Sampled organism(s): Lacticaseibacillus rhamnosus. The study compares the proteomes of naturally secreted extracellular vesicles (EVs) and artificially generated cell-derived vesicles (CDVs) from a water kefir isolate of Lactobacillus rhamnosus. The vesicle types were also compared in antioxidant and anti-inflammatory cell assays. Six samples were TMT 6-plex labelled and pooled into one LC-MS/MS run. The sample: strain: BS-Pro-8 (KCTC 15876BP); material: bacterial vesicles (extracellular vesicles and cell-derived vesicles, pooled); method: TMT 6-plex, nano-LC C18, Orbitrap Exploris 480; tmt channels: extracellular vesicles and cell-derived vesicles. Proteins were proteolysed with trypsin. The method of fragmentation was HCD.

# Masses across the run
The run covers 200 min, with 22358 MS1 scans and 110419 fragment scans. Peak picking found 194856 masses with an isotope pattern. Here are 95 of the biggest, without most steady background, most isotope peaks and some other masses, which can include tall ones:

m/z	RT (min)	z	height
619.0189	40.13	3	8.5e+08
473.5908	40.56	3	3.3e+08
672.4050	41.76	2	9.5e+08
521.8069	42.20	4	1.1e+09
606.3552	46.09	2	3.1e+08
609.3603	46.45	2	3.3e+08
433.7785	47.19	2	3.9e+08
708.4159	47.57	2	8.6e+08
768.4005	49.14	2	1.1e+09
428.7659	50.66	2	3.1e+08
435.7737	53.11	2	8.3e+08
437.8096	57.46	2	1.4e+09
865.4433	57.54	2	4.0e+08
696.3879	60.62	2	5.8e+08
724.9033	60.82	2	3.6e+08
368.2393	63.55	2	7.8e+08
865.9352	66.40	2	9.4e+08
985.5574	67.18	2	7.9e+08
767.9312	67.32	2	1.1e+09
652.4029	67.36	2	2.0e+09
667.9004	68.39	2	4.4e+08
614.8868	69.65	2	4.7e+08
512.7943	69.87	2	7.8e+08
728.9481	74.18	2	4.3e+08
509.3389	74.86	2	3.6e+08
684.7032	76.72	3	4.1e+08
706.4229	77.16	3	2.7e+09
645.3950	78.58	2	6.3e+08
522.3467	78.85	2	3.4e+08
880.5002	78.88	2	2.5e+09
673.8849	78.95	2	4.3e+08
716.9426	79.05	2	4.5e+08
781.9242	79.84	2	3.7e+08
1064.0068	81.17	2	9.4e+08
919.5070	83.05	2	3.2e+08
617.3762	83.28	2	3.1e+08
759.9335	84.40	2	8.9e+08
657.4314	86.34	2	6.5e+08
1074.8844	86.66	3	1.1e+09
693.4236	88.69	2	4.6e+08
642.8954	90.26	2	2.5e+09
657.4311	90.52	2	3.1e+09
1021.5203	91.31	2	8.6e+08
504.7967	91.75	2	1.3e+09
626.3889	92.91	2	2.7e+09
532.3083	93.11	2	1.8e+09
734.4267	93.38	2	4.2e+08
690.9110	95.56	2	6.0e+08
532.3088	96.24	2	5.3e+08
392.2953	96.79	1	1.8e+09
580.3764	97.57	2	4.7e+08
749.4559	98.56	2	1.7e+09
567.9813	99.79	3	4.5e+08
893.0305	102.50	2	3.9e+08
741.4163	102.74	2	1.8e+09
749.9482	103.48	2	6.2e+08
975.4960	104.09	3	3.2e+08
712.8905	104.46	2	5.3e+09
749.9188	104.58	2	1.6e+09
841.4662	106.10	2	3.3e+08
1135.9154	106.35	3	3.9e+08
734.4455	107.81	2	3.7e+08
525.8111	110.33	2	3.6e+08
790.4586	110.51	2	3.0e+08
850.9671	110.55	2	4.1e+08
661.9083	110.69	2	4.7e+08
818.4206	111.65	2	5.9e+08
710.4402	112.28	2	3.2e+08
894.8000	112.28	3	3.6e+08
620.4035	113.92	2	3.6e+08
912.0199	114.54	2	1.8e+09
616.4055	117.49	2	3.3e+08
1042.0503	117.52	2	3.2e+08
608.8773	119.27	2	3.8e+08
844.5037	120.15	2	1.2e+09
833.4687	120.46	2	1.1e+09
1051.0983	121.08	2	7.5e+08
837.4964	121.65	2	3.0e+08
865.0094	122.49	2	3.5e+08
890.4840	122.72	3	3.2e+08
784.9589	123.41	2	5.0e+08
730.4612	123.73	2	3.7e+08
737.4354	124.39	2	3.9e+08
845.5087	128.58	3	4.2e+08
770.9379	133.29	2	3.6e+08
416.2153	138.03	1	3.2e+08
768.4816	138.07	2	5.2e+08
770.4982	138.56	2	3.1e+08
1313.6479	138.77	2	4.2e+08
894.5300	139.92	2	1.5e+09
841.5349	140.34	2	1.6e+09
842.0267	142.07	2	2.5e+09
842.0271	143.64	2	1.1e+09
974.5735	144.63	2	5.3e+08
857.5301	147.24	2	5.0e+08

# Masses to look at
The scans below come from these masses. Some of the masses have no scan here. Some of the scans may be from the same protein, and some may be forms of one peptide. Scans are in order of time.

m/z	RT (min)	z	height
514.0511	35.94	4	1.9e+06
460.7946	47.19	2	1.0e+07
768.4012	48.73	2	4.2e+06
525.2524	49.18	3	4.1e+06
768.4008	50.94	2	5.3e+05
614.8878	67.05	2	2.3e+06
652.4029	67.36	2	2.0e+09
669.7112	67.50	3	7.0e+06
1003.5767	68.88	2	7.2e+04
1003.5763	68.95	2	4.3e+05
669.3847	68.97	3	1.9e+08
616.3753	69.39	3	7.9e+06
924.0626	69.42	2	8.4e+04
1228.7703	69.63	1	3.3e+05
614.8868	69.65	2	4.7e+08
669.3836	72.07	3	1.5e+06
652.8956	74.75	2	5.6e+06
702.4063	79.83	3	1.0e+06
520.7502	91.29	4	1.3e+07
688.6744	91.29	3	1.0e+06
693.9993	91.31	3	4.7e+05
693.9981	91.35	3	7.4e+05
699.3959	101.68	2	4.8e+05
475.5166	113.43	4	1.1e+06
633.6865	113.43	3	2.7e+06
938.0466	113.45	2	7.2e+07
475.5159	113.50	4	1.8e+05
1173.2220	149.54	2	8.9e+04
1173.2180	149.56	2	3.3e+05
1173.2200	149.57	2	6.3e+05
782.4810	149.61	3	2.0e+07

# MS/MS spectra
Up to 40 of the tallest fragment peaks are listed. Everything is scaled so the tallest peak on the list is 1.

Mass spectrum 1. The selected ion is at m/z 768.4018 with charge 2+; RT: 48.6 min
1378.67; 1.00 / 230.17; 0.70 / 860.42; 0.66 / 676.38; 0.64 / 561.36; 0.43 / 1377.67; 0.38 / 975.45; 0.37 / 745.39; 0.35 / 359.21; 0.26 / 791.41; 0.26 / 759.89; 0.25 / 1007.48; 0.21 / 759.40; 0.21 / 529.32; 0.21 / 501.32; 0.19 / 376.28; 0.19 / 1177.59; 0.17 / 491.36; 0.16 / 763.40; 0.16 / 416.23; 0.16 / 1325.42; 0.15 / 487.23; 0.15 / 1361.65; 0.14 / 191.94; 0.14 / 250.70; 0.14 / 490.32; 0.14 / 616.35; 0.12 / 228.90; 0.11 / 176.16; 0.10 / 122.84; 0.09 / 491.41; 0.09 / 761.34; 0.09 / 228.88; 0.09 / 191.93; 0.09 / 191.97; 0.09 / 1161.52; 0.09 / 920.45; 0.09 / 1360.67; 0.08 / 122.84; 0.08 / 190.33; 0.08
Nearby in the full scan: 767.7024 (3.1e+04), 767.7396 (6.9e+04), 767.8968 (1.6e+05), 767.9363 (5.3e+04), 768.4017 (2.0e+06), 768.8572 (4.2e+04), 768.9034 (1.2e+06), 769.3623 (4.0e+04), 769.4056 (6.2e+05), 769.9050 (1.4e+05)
Likeliest peptide: [+229.1629]-EGLSEDDANK[+229.1629]
Probability correct: 99%
Protein: Large ribosomal subunit protein bL12 (rplL, A0A171J6U3)
Fragment ions:
| m/z | ion |
|---|---|
| 230.17 | intact tag |
| 860.42 | b6 |
| 676.38 | y4 |
| 561.36 | y3 |
| 975.45 | b7 |
| 745.39 | b5 |
| 359.21 | b1 |
| 791.41 | y5 |
| 759.89 | p-NH3^2+ |
| 1007.48 | y7 |
| 759.40 | p-H2O^2+ |
| 529.32 | b3 |
| 501.32 | a3 |
| 376.28 | y1 |
| 1177.59 | y9 |
| 416.23 | b2 |
| 490.32 | y2 |
| 616.35 | b4 |
| 920.45 | y6 |

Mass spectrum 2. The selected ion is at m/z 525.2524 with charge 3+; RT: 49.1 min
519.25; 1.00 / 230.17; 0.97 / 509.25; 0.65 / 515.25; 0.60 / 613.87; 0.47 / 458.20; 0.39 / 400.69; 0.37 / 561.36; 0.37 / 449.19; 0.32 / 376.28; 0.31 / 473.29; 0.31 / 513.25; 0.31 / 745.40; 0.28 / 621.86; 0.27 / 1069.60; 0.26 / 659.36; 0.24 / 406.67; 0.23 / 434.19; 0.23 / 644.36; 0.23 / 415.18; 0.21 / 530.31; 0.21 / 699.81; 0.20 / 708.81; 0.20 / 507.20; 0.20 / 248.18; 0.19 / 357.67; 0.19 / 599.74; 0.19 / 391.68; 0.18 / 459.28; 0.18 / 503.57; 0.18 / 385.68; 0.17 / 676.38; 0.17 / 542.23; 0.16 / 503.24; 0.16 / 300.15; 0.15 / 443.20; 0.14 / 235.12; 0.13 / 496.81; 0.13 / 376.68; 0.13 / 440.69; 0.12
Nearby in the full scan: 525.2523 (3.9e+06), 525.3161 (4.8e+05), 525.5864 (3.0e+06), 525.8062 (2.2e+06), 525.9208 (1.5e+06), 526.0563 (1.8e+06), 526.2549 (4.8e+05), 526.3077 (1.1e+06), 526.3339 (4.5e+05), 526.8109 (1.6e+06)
Likeliest peptide: [+229.1629]-EGLSEDDANK[+229.1629], carrying a calcium ion in place of two protons (+37.947 Da) at an undetermined site
Probability correct: 40%
Alternative assignments: another sequence or form, probability 60%
Protein: Large ribosomal subunit protein bL12 (rplL, A0A171J6U3), if the peptide is right
Fragment ions:
| m/z | ion |
|---|---|
| 519.25 | p-H2O^3+ |
| 230.17 | intact tag |
| 561.36 | y3 |
| 376.28 | y1 |
| 473.29 | y2-NH3 |
| 406.67 | y5-NH3^2+ |
| 415.18 | y5^2+ |
| 357.67 | y4^2+ |

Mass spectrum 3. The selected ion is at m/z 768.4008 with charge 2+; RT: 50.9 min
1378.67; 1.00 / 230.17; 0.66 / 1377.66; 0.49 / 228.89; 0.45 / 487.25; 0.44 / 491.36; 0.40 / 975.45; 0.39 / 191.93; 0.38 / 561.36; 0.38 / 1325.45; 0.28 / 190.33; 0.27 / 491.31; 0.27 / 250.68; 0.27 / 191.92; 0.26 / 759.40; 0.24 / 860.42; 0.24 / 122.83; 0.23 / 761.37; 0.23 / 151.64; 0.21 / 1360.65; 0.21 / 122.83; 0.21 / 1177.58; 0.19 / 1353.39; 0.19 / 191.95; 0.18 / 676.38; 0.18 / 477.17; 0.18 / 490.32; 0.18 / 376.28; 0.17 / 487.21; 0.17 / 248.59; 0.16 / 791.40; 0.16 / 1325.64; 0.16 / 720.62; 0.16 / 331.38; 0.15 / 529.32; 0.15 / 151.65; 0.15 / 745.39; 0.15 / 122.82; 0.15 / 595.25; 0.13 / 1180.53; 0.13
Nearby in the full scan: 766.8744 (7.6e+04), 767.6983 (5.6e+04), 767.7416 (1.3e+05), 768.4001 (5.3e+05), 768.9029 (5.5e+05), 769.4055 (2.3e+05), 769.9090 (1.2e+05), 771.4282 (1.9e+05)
The same precursor as scan 1, but 2 min later. Recurring here: scan 1's b6, b7, y1, y2, y3, y4, y5 and y9.
Likeliest peptide: [+229.1629]-EGLSEDDANK[+229.1629]
Probability correct: 99%
Protein: Large ribosomal subunit protein bL12 (rplL, A0A171J6U3)
Fragment ions:
| m/z | ion |
|---|---|
| 230.17 | intact tag |
| 975.45 | b7 |
| 561.36 | y3 |
| 759.40 | p-H2O^2+ |
| 860.42 | b6 |
| 1177.58 | y9 |
| 676.38 | y4 |
| 490.32 | y2 |
| 376.28 | y1 |
| 791.40 | y5 |
| 529.32 | b3 |
| 745.39 | b5 |

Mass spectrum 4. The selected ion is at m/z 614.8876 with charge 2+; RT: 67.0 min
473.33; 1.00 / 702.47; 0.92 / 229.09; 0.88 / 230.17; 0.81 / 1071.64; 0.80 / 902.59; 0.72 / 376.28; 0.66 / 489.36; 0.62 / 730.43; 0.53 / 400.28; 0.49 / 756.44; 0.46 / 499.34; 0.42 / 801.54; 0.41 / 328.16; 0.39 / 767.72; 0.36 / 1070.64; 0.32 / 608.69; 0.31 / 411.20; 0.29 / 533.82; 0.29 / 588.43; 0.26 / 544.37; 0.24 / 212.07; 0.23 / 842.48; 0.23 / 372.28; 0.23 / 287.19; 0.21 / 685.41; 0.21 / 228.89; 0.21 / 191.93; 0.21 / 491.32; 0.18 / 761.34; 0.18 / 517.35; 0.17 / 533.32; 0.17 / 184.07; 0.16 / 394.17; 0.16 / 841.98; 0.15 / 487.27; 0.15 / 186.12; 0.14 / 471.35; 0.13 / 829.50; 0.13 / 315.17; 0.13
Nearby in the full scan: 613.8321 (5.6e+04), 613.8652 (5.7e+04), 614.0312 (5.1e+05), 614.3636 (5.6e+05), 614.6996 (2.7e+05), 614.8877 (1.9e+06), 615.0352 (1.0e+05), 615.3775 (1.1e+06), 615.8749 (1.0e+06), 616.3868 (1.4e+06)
Likeliest peptide: [+229.1629]-GLVDAAPK[+229.1629]
Probability correct: 99%
Protein: Large ribosomal subunit protein bL12 (rplL, A0A171J6U3)
Fragment ions:
| m/z | ion |
|---|---|
| 473.33 | y2 |
| 230.17 | intact tag |
| 376.28 | y1 |
| 730.43 | y5 |
| 400.28 | b2 |
| 756.44 | b6 |
| 499.34 | b3 |
| 544.37 | y3 |
| 372.28 | a2 |
| 287.19 | b1 |
| 685.41 | b5 |
| 471.35 | a3 |
| 829.50 | y6 |

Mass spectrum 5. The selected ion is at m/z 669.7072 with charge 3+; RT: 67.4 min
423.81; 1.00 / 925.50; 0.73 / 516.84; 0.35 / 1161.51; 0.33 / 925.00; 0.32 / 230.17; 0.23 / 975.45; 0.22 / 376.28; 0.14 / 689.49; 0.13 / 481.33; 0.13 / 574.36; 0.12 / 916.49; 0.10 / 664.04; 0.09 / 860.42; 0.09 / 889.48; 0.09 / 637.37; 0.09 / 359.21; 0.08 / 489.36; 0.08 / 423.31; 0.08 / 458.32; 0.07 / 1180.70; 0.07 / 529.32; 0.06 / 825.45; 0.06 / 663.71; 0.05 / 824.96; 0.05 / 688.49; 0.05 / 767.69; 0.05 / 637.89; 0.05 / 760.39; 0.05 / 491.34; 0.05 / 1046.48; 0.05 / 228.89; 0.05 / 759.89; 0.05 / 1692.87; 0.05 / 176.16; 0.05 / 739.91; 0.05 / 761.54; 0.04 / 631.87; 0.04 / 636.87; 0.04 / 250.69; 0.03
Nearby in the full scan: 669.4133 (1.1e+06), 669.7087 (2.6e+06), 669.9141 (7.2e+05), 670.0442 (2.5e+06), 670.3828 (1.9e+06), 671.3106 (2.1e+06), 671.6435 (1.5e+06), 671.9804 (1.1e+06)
Compared with scan 1, this peptide measures about 471.31 Da heavier. Shared peaks include scan 1's b1, b3, b6, b7 and y1.
Likeliest peptide: [+229.1629]-EGLSEDDAN[+0.9840]K[+229.1629]IK[+229.1629]
Probability correct: 90%
Protein: Large ribosomal subunit protein bL12 (rplL, A0A171J6U3)
Fragment ions:
| m/z | ion |
|---|---|
| 423.81 | y3^2+ |
| 516.84 | y5^2+ |
| 1161.51 | b9 |
| 230.17 | intact tag |
| 975.45 | b7 |
| 376.28 | y1 |
| 481.33 | y4^2+ |
| 574.36 | y6^2+ |
| 664.04 | p-NH3^3+ |
| 860.42 | b6 |
| 359.21 | b1 |
| 489.36 | y2 |
| 529.32 | b3 |
| 663.71 | p-H2O^3+ |
| 824.96 | y11^2+ |
| 760.39 | b10^2+ isotope |
| 1046.48 | b8 |
| 759.89 | b10^2+ |
| 739.91 | y9^2+ |
| 631.87 | y7^2+ |

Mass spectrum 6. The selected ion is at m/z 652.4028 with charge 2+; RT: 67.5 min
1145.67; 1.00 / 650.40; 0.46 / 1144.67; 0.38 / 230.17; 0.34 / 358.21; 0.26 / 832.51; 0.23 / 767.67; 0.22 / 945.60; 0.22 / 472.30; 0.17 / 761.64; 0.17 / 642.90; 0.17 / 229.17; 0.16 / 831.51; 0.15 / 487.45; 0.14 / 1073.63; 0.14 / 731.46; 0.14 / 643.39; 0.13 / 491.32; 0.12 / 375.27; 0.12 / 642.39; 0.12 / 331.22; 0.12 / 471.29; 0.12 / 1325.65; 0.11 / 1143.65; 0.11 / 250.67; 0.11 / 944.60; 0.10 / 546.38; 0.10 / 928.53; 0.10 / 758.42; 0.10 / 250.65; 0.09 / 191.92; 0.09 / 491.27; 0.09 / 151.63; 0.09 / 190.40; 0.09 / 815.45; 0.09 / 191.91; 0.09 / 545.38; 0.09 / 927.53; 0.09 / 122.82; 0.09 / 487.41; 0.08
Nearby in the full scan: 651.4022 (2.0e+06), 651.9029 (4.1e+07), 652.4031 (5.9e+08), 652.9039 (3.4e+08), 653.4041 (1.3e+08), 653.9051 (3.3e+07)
Likeliest peptide: [+229.1629]-EITGQGLK[+229.1629]
Probability correct: 99%
Protein: Large ribosomal subunit protein bL12 (rplL, A0A171J6U3)
Fragment ions:
| m/z | ion |
|---|---|
| 230.17 | intact tag |
| 832.51 | y6 |
| 945.60 | y7 |
| 472.30 | b2 |
| 731.46 | y5 |
| 643.39 | p-H2O^2+ |
| 331.22 | a1 |
| 546.38 | y3 |
| 928.53 | b7 |
| 758.42 | b5 |
| 815.45 | b6 |

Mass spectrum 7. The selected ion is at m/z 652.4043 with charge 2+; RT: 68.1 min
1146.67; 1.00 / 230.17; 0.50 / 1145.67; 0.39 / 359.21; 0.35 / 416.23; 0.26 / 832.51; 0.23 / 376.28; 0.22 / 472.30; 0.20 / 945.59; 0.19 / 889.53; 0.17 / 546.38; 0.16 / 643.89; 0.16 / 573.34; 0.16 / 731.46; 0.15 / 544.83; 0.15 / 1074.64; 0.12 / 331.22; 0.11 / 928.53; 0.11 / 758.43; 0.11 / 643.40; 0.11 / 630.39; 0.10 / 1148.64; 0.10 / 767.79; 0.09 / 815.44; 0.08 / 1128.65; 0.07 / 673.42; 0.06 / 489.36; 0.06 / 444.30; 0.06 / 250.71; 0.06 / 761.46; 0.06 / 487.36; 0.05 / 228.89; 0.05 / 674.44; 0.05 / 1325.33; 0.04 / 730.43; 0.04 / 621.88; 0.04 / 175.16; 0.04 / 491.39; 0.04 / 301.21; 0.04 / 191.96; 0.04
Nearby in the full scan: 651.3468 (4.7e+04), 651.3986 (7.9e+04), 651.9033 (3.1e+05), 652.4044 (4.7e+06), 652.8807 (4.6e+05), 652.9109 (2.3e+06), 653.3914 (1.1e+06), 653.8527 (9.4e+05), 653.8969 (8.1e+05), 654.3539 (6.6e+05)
The same precursor as scan 6. Recurring here: scan 6's b2, b5, b6, b7, y3, y5, y6 and y7.
Likeliest peptide: [+229.1629]-EITGQGLK[+229.1629]
Probability correct: 99%
Protein: Large ribosomal subunit protein bL12 (rplL, A0A171J6U3)
Fragment ions:
| m/z | ion |
|---|---|
| 230.17 | intact tag |
| 359.21 | b1 |
| 832.51 | y6 |
| 376.28 | y1 |
| 472.30 | b2 |
| 945.59 | y7 |
| 546.38 | y3 |
| 643.89 | p-NH3^2+ |
| 573.34 | b3 |
| 731.46 | y5 |
| 331.22 | a1 |
| 928.53 | b7 |
| 758.43 | b5 |
| 643.40 | p-H2O^2+ |
| 815.44 | b6 |
| 489.36 | y2 |
| 444.30 | a2 |
| 674.44 | y4 |
| 730.43 | a5 |

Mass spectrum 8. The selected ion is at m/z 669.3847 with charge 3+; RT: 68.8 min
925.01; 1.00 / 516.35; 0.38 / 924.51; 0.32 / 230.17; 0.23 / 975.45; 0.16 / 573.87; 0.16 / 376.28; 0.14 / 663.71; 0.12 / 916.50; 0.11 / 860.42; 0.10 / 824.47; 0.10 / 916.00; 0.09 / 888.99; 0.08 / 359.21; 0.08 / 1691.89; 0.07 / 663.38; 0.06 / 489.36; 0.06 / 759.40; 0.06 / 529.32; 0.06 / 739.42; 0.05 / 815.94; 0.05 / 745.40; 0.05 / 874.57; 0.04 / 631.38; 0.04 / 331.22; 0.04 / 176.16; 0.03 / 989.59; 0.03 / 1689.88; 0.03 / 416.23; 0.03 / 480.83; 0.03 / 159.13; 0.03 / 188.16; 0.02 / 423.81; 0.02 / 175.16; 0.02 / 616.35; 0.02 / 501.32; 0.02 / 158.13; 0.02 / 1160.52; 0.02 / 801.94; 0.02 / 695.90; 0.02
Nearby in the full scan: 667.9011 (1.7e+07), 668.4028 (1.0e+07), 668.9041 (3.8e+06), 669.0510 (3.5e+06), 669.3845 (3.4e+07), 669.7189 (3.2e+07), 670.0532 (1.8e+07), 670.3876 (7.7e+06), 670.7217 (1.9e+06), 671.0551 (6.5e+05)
Relative to scan 5, the neutral mass is about 0.97 Da lighter. Shared peaks include that scan's b1, b3, b6, b7, y1, y2 and y3^2+. Moved by the same mass, divided by the ion's charge: that scan's b9 to 1160.52, b10^2+ to 759.40, y4^2+ to 480.83, y5^2+ to 516.35, y6^2+ to 573.87.
Likeliest peptide: [+229.1629]-EGLSEDDANK[+229.1629]IK[+229.1629]
Probability correct: 99%
Protein: Large ribosomal subunit protein bL12 (rplL, A0A171J6U3)
Fragment ions:
| m/z | ion |
|---|---|
| 516.35 | y5^2+ |
| 230.17 | intact tag |
| 975.45 | b7 |
| 573.87 | y6^2+ |
| 376.28 | y1 |
| 663.71 | p-NH3^3+ |
| 860.42 | b6 |
| 824.47 | y11^2+ |
| 359.21 | b1 |
| 663.38 | p-H2O^3+ |
| 489.36 | y2 |
| 759.40 | b10^2+ |
| 529.32 | b3 |
| 739.42 | y9^2+ |
| 815.94 | b11^2+ |
| 745.40 | b5 |
| 631.38 | y7^2+ |
| 331.22 | a1 |
| 416.23 | b2 |
| 480.83 | y4^2+ |
| 423.81 | y3^2+ |
| 616.35 | b4 |
| 501.32 | a3 |
| 1160.52 | b9 |
| 695.90 | y8^2+ |

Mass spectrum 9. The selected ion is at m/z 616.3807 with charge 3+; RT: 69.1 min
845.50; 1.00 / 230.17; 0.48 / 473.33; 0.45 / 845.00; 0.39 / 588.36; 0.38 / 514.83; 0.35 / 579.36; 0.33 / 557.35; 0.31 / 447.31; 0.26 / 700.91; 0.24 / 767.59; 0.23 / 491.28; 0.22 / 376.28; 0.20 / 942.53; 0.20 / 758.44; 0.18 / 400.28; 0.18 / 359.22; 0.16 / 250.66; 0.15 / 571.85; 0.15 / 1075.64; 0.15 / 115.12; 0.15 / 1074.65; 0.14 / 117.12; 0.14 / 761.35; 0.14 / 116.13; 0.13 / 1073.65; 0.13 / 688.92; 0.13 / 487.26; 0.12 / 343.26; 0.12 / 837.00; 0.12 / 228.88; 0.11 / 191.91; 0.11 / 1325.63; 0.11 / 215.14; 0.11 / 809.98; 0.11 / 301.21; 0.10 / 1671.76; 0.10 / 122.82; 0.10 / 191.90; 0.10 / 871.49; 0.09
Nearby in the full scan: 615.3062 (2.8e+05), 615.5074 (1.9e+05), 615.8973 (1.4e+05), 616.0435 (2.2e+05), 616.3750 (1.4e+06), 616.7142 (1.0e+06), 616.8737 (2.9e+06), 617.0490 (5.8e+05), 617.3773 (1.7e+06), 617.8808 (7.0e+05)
Likeliest peptide: [+229.1629]-EITGQGLK[+229.1629]DAK[+229.1629]
Probability correct: 90%
Protein: Large ribosomal subunit protein bL12 (rplL, A0A171J6U3)
Fragment ions:
| m/z | ion |
|---|---|
| 230.17 | intact tag |
| 447.31 | y2 |
| 700.91 | b9^2+ |
| 376.28 | y1 |
| 359.22 | b1 |

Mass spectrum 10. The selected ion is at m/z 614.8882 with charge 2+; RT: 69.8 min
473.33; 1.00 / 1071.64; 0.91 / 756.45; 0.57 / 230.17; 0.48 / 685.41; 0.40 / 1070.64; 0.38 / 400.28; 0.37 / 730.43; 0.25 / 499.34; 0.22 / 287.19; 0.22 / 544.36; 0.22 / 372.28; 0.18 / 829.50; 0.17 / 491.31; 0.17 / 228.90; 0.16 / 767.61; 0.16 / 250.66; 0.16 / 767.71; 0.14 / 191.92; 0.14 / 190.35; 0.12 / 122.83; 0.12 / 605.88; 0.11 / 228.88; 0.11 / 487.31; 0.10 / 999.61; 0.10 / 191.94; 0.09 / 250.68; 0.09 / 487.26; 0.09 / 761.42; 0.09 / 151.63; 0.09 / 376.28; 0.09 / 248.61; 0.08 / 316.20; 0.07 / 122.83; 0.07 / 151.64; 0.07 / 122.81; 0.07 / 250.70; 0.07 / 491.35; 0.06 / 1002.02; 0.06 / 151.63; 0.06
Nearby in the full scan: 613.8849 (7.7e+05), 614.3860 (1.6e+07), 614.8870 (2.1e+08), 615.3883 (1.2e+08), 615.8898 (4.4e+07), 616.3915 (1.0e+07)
The same precursor as scan 4, but 3 min later. The peaks in common include that scan's b3, b5, b6, y1, y2, y3, y5 and y6.
Likeliest peptide: [+229.1629]-GLVDAAPK[+229.1629]
Probability correct: 99%
Protein: Large ribosomal subunit protein bL12 (rplL, A0A171J6U3)
Fragment ions:
| m/z | ion |
|---|---|
| 473.33 | y2 |
| 756.45 | b6 |
| 230.17 | intact tag |
| 685.41 | b5 |
| 400.28 | b2 |
| 730.43 | y5 |
| 499.34 | b3 |
| 287.19 | b1 |
| 544.36 | y3 |
| 372.28 | a2 |
| 829.50 | y6 |
| 605.88 | p-H2O^2+ |
| 376.28 | y1 |

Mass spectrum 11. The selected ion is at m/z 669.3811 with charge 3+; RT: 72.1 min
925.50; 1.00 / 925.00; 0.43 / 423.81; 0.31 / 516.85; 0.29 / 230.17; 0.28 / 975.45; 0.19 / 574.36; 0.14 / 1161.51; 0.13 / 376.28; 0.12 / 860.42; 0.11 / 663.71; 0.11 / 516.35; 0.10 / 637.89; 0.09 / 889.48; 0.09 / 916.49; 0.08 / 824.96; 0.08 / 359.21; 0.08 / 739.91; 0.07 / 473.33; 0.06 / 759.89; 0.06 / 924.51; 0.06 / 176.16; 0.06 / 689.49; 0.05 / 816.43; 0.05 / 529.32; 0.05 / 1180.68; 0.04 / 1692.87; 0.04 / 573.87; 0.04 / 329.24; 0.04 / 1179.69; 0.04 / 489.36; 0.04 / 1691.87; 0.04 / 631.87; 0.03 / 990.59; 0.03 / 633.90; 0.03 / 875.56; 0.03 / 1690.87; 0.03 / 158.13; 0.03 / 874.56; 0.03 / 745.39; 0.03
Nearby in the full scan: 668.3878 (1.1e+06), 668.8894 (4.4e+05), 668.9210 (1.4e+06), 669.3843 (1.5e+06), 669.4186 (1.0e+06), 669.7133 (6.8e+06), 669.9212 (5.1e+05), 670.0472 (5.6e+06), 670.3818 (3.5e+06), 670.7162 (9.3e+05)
The same precursor as scan 8, but 3 min later. Recurring here: scan 8's b5, b6, b7, y1, y2, y3^2+, y5^2+ and y6^2+.
Likeliest peptide: [+229.1629]-EGLSEDDANK[+229.1629]IK[+229.1629]
Probability correct: 90%
Protein: Large ribosomal subunit protein bL12 (rplL, A0A171J6U3)
Fragment ions:
| m/z | ion |
|---|---|
| 423.81 | y3^2+ |
| 230.17 | intact tag |
| 975.45 | b7 |
| 376.28 | y1 |
| 860.42 | b6 |
| 663.71 | p-NH3^3+ |
| 516.35 | y5^2+ |
| 359.21 | b1 |
| 529.32 | b3 |
| 573.87 | y6^2+ |
| 489.36 | y2 |
| 745.39 | b5 |

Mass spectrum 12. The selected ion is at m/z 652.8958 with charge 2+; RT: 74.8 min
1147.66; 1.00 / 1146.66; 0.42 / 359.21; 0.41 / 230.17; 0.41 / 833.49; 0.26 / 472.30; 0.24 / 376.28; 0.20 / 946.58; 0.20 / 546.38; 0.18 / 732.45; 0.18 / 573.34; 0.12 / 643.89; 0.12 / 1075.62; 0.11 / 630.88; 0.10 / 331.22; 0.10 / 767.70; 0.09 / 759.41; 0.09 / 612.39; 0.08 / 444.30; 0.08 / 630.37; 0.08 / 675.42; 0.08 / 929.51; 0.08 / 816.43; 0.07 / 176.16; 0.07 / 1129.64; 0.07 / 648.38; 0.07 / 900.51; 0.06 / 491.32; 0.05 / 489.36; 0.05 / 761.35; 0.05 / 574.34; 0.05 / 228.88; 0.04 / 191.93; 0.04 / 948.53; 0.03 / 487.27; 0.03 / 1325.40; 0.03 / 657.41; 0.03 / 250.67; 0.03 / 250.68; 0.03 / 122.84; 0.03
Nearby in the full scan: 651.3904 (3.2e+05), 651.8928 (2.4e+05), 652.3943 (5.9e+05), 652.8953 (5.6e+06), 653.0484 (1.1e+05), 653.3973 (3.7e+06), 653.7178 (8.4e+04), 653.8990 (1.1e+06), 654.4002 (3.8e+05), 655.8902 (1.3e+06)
Compared with scan 7, the neutral mass is about 0.98 Da heavier. Shared peaks include that scan's b1, b2, b3, y1, y2 and y3. Shifted by that mass: that scan's b5 to 759.41, b6 to 816.43, b7 to 929.51, y4 to 675.42, y5 to 732.45.
Likeliest peptide: [+229.1629]-EITGQ[+0.9840]GLK[+229.1629]
Probability correct: 99%
Protein: Large ribosomal subunit protein bL12 (rplL, A0A171J6U3)
Fragment ions:
| m/z | ion |
|---|---|
| 359.21 | b1 |
| 230.17 | intact tag |
| 833.49 | y6 |
| 472.30 | b2 |
| 376.28 | y1 |
| 946.58 | y7 |
| 546.38 | y3 |
| 732.45 | y5 |
| 573.34 | b3 |
| 643.89 | p-H2O^2+ |
| 331.22 | a1 |
| 759.41 | b5 |
| 444.30 | a2 |
| 630.37 | b4 |
| 675.42 | y4 |
| 929.51 | b7 |
| 816.43 | b6 |
| 489.36 | y2 |
| 657.41 | y4-H2O |

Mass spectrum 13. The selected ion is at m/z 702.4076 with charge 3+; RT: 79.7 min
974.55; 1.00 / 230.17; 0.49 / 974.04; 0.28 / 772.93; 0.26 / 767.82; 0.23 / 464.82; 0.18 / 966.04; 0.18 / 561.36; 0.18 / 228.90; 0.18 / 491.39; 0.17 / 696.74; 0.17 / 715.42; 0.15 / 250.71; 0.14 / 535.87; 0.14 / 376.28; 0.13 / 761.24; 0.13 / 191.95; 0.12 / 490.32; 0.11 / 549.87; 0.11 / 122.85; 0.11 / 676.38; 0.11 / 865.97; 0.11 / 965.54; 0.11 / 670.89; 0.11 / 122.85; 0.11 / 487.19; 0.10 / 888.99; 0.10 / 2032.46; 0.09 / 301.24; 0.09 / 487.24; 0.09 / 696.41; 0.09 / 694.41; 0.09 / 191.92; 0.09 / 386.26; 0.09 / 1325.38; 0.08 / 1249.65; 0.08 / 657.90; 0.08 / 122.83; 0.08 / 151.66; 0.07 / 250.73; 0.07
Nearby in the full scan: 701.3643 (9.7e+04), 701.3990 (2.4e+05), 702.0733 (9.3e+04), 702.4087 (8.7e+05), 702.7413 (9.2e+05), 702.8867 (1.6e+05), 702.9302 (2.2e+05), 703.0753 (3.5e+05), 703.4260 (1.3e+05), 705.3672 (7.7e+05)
Against scan 1, this peptide measures about 569.41 Da heavier. Recurring here: scan 1's y1, y2, y3 and y4.
Likeliest peptide: [+229.1629]-VIK[+229.1629]EGLSEDDANK[+229.1629]
Probability correct: 99%
Protein: Large ribosomal subunit protein bL12 (rplL, A0A171J6U3)
Fragment ions:
| m/z | ion |
|---|---|
| 230.17 | intact tag |
| 772.93 | b10^2+ |
| 464.82 | b4^2+ |
| 561.36 | y3 |
| 696.74 | p-NH3^3+ |
| 715.42 | b9^2+ |
| 376.28 | y1 |
| 490.32 | y2 |
| 549.87 | b6^2+ |
| 676.38 | y4 |
| 888.99 | y12^2+ |
| 301.24 | a1 |
| 696.41 | p-H2O^3+ |
| 657.90 | b8^2+ |

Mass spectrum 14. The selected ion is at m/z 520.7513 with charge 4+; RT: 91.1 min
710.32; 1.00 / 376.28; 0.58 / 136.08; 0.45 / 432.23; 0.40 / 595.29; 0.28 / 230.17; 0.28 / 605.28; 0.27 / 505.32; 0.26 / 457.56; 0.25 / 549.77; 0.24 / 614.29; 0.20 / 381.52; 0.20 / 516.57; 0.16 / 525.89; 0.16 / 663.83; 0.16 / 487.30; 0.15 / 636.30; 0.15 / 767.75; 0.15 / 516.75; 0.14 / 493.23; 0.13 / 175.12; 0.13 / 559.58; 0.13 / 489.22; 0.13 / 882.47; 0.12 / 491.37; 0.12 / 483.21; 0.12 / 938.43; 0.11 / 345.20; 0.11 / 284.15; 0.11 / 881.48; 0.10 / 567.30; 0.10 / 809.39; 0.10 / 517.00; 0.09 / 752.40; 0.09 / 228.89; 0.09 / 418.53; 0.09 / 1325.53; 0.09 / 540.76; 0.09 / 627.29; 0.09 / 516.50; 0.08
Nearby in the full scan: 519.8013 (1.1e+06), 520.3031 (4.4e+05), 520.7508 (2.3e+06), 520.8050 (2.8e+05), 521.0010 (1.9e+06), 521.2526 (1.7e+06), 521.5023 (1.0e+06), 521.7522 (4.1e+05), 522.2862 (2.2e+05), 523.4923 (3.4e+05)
Likeliest peptide: [+229.1629]-DSYDVELTEAGQEK[+229.1629] + a calcium ion in place of two protons (+37.947 Da) (site open)
Probability correct: 90%
Protein: Large ribosomal subunit protein bL12 (rplL, A0A171J6U3)
Fragment ions:
| m/z | ion |
|---|---|
| 710.32 | b4 |
| 376.28 | y1 |
| 136.08 | Y immonium |
| 432.23 | b2 |
| 595.29 | b3 |
| 230.17 | intact tag |
| 505.32 | y2 |
| 487.30 | y2-H2O |
| 636.30 | y9^2+ |
| 516.75 | p-NH3^4+ isotope |
| 938.43 | b6 |
| 345.20 | b1 |
| 567.30 | a3 |
| 809.39 | b5 |
| 517.00 | p-NH3^4+ 2nd isotope |
| 627.29 | y9-H2O^2+ |
| 516.50 | p-NH3^4+ |

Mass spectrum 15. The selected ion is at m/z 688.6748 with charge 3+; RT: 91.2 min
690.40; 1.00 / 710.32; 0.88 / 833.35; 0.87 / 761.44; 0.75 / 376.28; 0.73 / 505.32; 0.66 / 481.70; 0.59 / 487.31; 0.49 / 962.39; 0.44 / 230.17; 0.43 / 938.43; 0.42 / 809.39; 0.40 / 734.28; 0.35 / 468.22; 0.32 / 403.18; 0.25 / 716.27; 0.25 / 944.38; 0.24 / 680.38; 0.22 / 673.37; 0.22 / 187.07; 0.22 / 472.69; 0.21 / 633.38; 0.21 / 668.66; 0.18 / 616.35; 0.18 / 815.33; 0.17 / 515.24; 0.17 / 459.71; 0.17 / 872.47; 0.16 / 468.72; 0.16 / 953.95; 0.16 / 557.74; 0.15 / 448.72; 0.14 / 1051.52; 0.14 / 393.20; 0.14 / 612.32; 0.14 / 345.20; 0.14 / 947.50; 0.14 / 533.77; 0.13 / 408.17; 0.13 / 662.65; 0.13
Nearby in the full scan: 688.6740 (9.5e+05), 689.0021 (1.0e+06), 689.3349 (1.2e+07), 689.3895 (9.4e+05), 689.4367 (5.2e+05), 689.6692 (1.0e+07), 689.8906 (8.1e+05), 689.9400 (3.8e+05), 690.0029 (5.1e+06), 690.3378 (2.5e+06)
Compared with scan 14, this peptide measures about 15.97 Da lighter. Recurring here: that scan's b1, b4, b5, b6, y1 and y2.
Likeliest peptide: [+229.1629]-DSYDVELTEAGQEK[+229.1629] with a sodium ion in place of a proton (+21.982 Da) (unlocalised)
Probability correct: 90%
Protein: Large ribosomal subunit protein bL12 (rplL, A0A171J6U3)
Fragment ions:
| m/z | ion |
|---|---|
| 690.40 | y4 |
| 710.32 | b4 |
| 761.44 | y5 |
| 376.28 | y1 |
| 505.32 | y2 |
| 487.31 | y2-H2O |
| 230.17 | intact tag |
| 938.43 | b6 |
| 809.39 | b5 |
| 673.37 | y4-NH3 |
| 633.38 | y3 |
| 616.35 | y3-NH3 |
| 1051.52 | b7 |
| 345.20 | b1 |

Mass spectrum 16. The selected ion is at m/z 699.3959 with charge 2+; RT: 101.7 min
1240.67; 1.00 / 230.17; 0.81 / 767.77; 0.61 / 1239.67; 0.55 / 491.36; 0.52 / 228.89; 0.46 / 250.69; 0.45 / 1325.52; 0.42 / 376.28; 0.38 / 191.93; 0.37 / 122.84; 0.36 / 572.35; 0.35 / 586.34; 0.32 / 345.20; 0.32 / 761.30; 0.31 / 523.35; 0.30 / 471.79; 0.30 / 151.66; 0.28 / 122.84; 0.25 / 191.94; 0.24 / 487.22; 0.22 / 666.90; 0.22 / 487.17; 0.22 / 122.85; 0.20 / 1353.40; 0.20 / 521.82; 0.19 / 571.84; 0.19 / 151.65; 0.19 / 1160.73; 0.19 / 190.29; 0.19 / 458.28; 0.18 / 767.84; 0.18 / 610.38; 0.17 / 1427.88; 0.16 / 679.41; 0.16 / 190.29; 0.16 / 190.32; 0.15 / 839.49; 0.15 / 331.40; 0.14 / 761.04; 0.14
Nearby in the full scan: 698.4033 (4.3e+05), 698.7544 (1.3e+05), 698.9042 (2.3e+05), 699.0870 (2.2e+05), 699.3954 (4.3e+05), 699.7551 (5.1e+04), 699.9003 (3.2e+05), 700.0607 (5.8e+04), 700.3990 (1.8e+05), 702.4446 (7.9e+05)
Likeliest peptide: [+229.1629]-DIQAMSFK[+229.1629]
Probability correct: 90%
Protein: YdbS-like PH domain-containing protein (BWR10_14015, A0AAX0JZN3)
Fragment ions:
| m/z | ion |
|---|---|
| 230.17 | intact tag |
| 376.28 | y1 |
| 586.34 | b3 |
| 345.20 | b1 |
| 523.35 | y2 |
| 458.28 | b2 |
| 610.38 | y3 |

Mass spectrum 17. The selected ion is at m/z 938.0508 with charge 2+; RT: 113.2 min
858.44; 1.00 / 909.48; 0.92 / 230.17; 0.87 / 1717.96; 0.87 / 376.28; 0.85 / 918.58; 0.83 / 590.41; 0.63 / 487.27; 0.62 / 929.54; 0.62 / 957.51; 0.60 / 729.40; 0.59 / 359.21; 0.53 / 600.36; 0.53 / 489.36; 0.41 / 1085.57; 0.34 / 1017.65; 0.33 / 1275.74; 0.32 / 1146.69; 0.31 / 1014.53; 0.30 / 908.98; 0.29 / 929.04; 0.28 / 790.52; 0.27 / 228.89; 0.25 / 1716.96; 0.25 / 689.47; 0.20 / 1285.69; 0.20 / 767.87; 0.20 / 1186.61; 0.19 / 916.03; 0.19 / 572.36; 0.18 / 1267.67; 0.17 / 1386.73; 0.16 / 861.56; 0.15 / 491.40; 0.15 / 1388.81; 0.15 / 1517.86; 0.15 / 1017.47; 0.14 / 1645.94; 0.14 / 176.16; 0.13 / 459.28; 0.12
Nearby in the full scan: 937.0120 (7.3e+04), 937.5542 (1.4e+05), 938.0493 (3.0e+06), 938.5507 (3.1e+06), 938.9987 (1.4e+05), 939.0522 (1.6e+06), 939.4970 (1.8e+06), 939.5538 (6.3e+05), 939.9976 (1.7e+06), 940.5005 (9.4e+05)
Likeliest peptide: [+229.1629]-EQLEEVGATVTLK[+229.1629]
Probability correct: 99%
Protein: Large ribosomal subunit protein bL12 (rplL, A0A171J6U3)
Fragment ions:
| m/z | ion |
|---|---|
| 858.44 | b5 |
| 230.17 | intact tag |
| 376.28 | y1 |
| 918.58 | y7 |
| 590.41 | y3 |
| 487.27 | b2 |
| 929.54 | p-NH3^2+ |
| 957.51 | b6 |
| 729.40 | b4 |
| 359.21 | b1 |
| 600.36 | b3 |
| 489.36 | y2 |
| 1085.57 | b8 |
| 1017.65 | y8 |
| 1275.74 | y10 |
| 1146.69 | y9 |
| 1014.53 | b7 |
| 929.04 | p-H2O^2+ |
| 790.52 | y5 |
| 689.47 | y4 |
| 1285.69 | b10 |
| 1186.61 | b9 |
| 572.36 | a3 |
| 1267.67 | b10-H2O |
| 1386.73 | b11 |
| 861.56 | y6 |
| 1388.81 | y11 |
| 459.28 | a2 |

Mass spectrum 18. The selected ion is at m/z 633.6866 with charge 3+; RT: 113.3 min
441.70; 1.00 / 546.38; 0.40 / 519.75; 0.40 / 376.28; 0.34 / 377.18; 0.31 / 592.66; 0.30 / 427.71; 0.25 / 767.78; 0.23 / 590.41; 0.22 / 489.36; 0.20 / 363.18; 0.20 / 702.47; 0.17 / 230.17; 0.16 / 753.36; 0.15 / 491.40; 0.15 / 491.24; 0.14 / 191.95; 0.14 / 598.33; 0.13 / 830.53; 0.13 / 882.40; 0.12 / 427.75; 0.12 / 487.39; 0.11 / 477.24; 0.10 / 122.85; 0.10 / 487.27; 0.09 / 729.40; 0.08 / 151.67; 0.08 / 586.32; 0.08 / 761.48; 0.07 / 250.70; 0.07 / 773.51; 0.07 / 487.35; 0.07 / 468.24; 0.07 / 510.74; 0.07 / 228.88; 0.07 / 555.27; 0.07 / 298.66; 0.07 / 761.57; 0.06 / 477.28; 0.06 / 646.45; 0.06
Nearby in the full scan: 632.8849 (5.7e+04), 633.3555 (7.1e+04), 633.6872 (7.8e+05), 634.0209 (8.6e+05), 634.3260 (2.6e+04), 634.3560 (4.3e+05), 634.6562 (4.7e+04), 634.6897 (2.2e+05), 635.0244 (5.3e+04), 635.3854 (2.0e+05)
Compared with scan 17, the neutral mass is about 23.95 Da heavier. The peaks in common include that scan's b2, y1, y2 and y3. Shifted by that mass: scan 17's b4 to 753.36, b5 to 882.40.
Likeliest peptide: [+229.1629]-EQLEEVGATVTLK[+229.1629], carrying an aluminium ion in place of three protons (+23.958 Da) at an undetermined site
Probability correct: 90%
Protein: Large ribosomal subunit protein bL12 (rplL, A0A171J6U3)
Fragment ions:
| m/z | ion |
|---|---|
| 376.28 | y1 |
| 590.41 | y3 |
| 489.36 | y2 |
| 230.17 | intact tag |
| 753.36 | b4 |
| 882.40 | b5 |
| 487.27 | b2 |

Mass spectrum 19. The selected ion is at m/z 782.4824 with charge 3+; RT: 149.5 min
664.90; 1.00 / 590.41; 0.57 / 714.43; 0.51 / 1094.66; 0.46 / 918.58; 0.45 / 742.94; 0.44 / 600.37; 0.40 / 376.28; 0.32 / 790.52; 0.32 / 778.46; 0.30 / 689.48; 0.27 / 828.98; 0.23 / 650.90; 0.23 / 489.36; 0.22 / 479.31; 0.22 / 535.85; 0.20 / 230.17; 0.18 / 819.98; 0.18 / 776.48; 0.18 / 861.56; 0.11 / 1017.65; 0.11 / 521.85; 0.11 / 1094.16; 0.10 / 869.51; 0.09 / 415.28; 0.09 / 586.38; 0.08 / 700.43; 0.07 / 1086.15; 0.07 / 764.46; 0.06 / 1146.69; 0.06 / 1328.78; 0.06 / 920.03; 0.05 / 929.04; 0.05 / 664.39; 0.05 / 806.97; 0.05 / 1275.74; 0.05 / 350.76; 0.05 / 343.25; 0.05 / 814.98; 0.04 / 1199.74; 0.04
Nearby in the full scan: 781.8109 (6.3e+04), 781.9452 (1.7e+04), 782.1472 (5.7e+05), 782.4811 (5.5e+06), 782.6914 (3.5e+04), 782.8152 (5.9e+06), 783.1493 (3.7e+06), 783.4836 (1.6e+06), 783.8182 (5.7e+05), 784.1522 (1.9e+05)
Relative to scan 17, the neutral mass is about 470.34 Da heavier. The peaks in common include scan 17's y3, y4, y5, y6, y7, y8, y9 and y10. Moved by the same mass: scan 17's b4 to 1199.74 (b6 here), b5 to 1328.78 (b7 here).
Likeliest peptide: [+229.1629]-IK[+229.1629]EQLEEVGATVTLK[+229.1629]
Probability correct: 99%
Protein: Large ribosomal subunit protein bL12 (rplL, A0A171J6U3)
Fragment ions:
| m/z | ion |
|---|---|
| 664.90 | b7^2+ |
| 590.41 | y3 |
| 714.43 | b8^2+ |
| 918.58 | y7 |
| 742.94 | b9^2+ |
| 600.37 | b6^2+ |
| 376.28 | y1 |
| 790.52 | y5 |
| 778.46 | b10^2+ |
| 689.48 | y4 |
| 828.98 | b11^2+ |
| 489.36 | y2 |
| 479.31 | b4^2+ |
| 535.85 | b5^2+ |
| 230.17 | intact tag |
| 819.98 | b11-H2O^2+ |
| 776.48 | p-H2O^3+ |
| 861.56 | y6 |
| 1017.65 | y8 |
| 869.51 | b12-H2O^2+ |
| 415.28 | b3^2+ |
| 1146.69 | y9 |
| 1328.78 | b7 |
| 920.03 | b13-H2O^2+ |
| 929.04 | b13^2+ |
| 1275.74 | y10 |
| 350.76 | b2^2+ |
| 343.25 | b1 |
| 1199.74 | b6 |

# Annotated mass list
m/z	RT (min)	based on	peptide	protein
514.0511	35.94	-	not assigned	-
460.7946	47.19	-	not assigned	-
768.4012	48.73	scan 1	[+229.1629]-EGLSEDDANK[+229.1629]	rplL
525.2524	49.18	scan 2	[+229.1629]-EGLSEDDANK[+229.1629] and a calcium ion in place of two protons (+37.947 Da), position not fixed by the fragments (only a guess)	rplL, if the peptide is right
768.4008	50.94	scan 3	[+229.1629]-EGLSEDDANK[+229.1629]	rplL
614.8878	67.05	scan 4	[+229.1629]-GLVDAAPK[+229.1629]	rplL
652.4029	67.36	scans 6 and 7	[+229.1629]-EITGQGLK[+229.1629]	rplL
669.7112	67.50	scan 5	[+229.1629]-EGLSEDDAN[+0.9840]K[+229.1629]IK[+229.1629]	rplL
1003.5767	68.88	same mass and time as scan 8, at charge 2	[+229.1629]-EGLSEDDANK[+229.1629]IK[+229.1629]	rplL
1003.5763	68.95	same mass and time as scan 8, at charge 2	[+229.1629]-EGLSEDDANK[+229.1629]IK[+229.1629]	rplL
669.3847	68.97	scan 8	[+229.1629]-EGLSEDDANK[+229.1629]IK[+229.1629]	rplL
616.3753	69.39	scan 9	[+229.1629]-EITGQGLK[+229.1629]DAK[+229.1629]	rplL
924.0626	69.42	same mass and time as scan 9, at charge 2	[+229.1629]-EITGQGLK[+229.1629]DAK[+229.1629]	rplL
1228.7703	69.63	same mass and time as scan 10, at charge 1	[+229.1629]-GLVDAAPK[+229.1629]	rplL
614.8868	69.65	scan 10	[+229.1629]-GLVDAAPK[+229.1629]	rplL
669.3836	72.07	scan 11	[+229.1629]-EGLSEDDANK[+229.1629]IK[+229.1629]	rplL
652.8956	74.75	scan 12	[+229.1629]-EITGQ[+0.9840]GLK[+229.1629]	rplL
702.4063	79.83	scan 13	[+229.1629]-VIK[+229.1629]EGLSEDDANK[+229.1629]	rplL
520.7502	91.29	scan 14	[+229.1629]-DSYDVELTEAGQEK[+229.1629] + a calcium ion in place of two protons (+37.947 Da) (site open)	rplL
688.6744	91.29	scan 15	[+229.1629]-DSYDVELTEAGQEK[+229.1629] with a sodium ion in place of a proton (+21.982 Da); the site is not settled	rplL
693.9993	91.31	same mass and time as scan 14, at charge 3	[+229.1629]-DSYDVELTEAGQEK[+229.1629] plus a calcium ion in place of two protons (+37.947 Da), site not determined	rplL
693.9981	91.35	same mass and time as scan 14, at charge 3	[+229.1629]-DSYDVELTEAGQEK[+229.1629] + a calcium ion in place of two protons (+37.947 Da) (site open)	rplL
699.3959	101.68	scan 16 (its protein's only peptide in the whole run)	[+229.1629]-DIQAMSFK[+229.1629]	YdbS-like PH domain-containing protein (A0AAX0JZN3) (rests on one peptide)
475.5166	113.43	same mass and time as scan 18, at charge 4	[+229.1629]-EQLEEVGATVTLK[+229.1629] + an aluminium ion in place of three protons (+23.958 Da) (site open)	rplL
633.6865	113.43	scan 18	[+229.1629]-EQLEEVGATVTLK[+229.1629] plus an aluminium ion in place of three protons (+23.958 Da), site not determined	rplL
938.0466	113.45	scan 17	[+229.1629]-EQLEEVGATVTLK[+229.1629]	rplL
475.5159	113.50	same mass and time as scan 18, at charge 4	[+229.1629]-EQLEEVGATVTLK[+229.1629] and an aluminium ion in place of three protons (+23.958 Da), position not fixed by the fragments	rplL
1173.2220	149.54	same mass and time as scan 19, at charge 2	[+229.1629]-IK[+229.1629]EQLEEVGATVTLK[+229.1629]	rplL
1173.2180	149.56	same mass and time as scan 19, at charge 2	[+229.1629]-IK[+229.1629]EQLEEVGATVTLK[+229.1629]	rplL
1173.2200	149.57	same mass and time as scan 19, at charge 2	[+229.1629]-IK[+229.1629]EQLEEVGATVTLK[+229.1629]	rplL
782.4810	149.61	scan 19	[+229.1629]-IK[+229.1629]EQLEEVGATVTLK[+229.1629]	rplL

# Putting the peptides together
- Scans 1, 3, 4, 5, 6, 7, 8, 9, 10, 11, 12, 13, 14, 15, 17, 18 and 19: 9 peptides of Large ribosomal subunit protein bL12 (rplL, A0A171J6U3). These scans cover residues 54-67 and 76-122 of its 122 residues. Scan 2 may belong here too.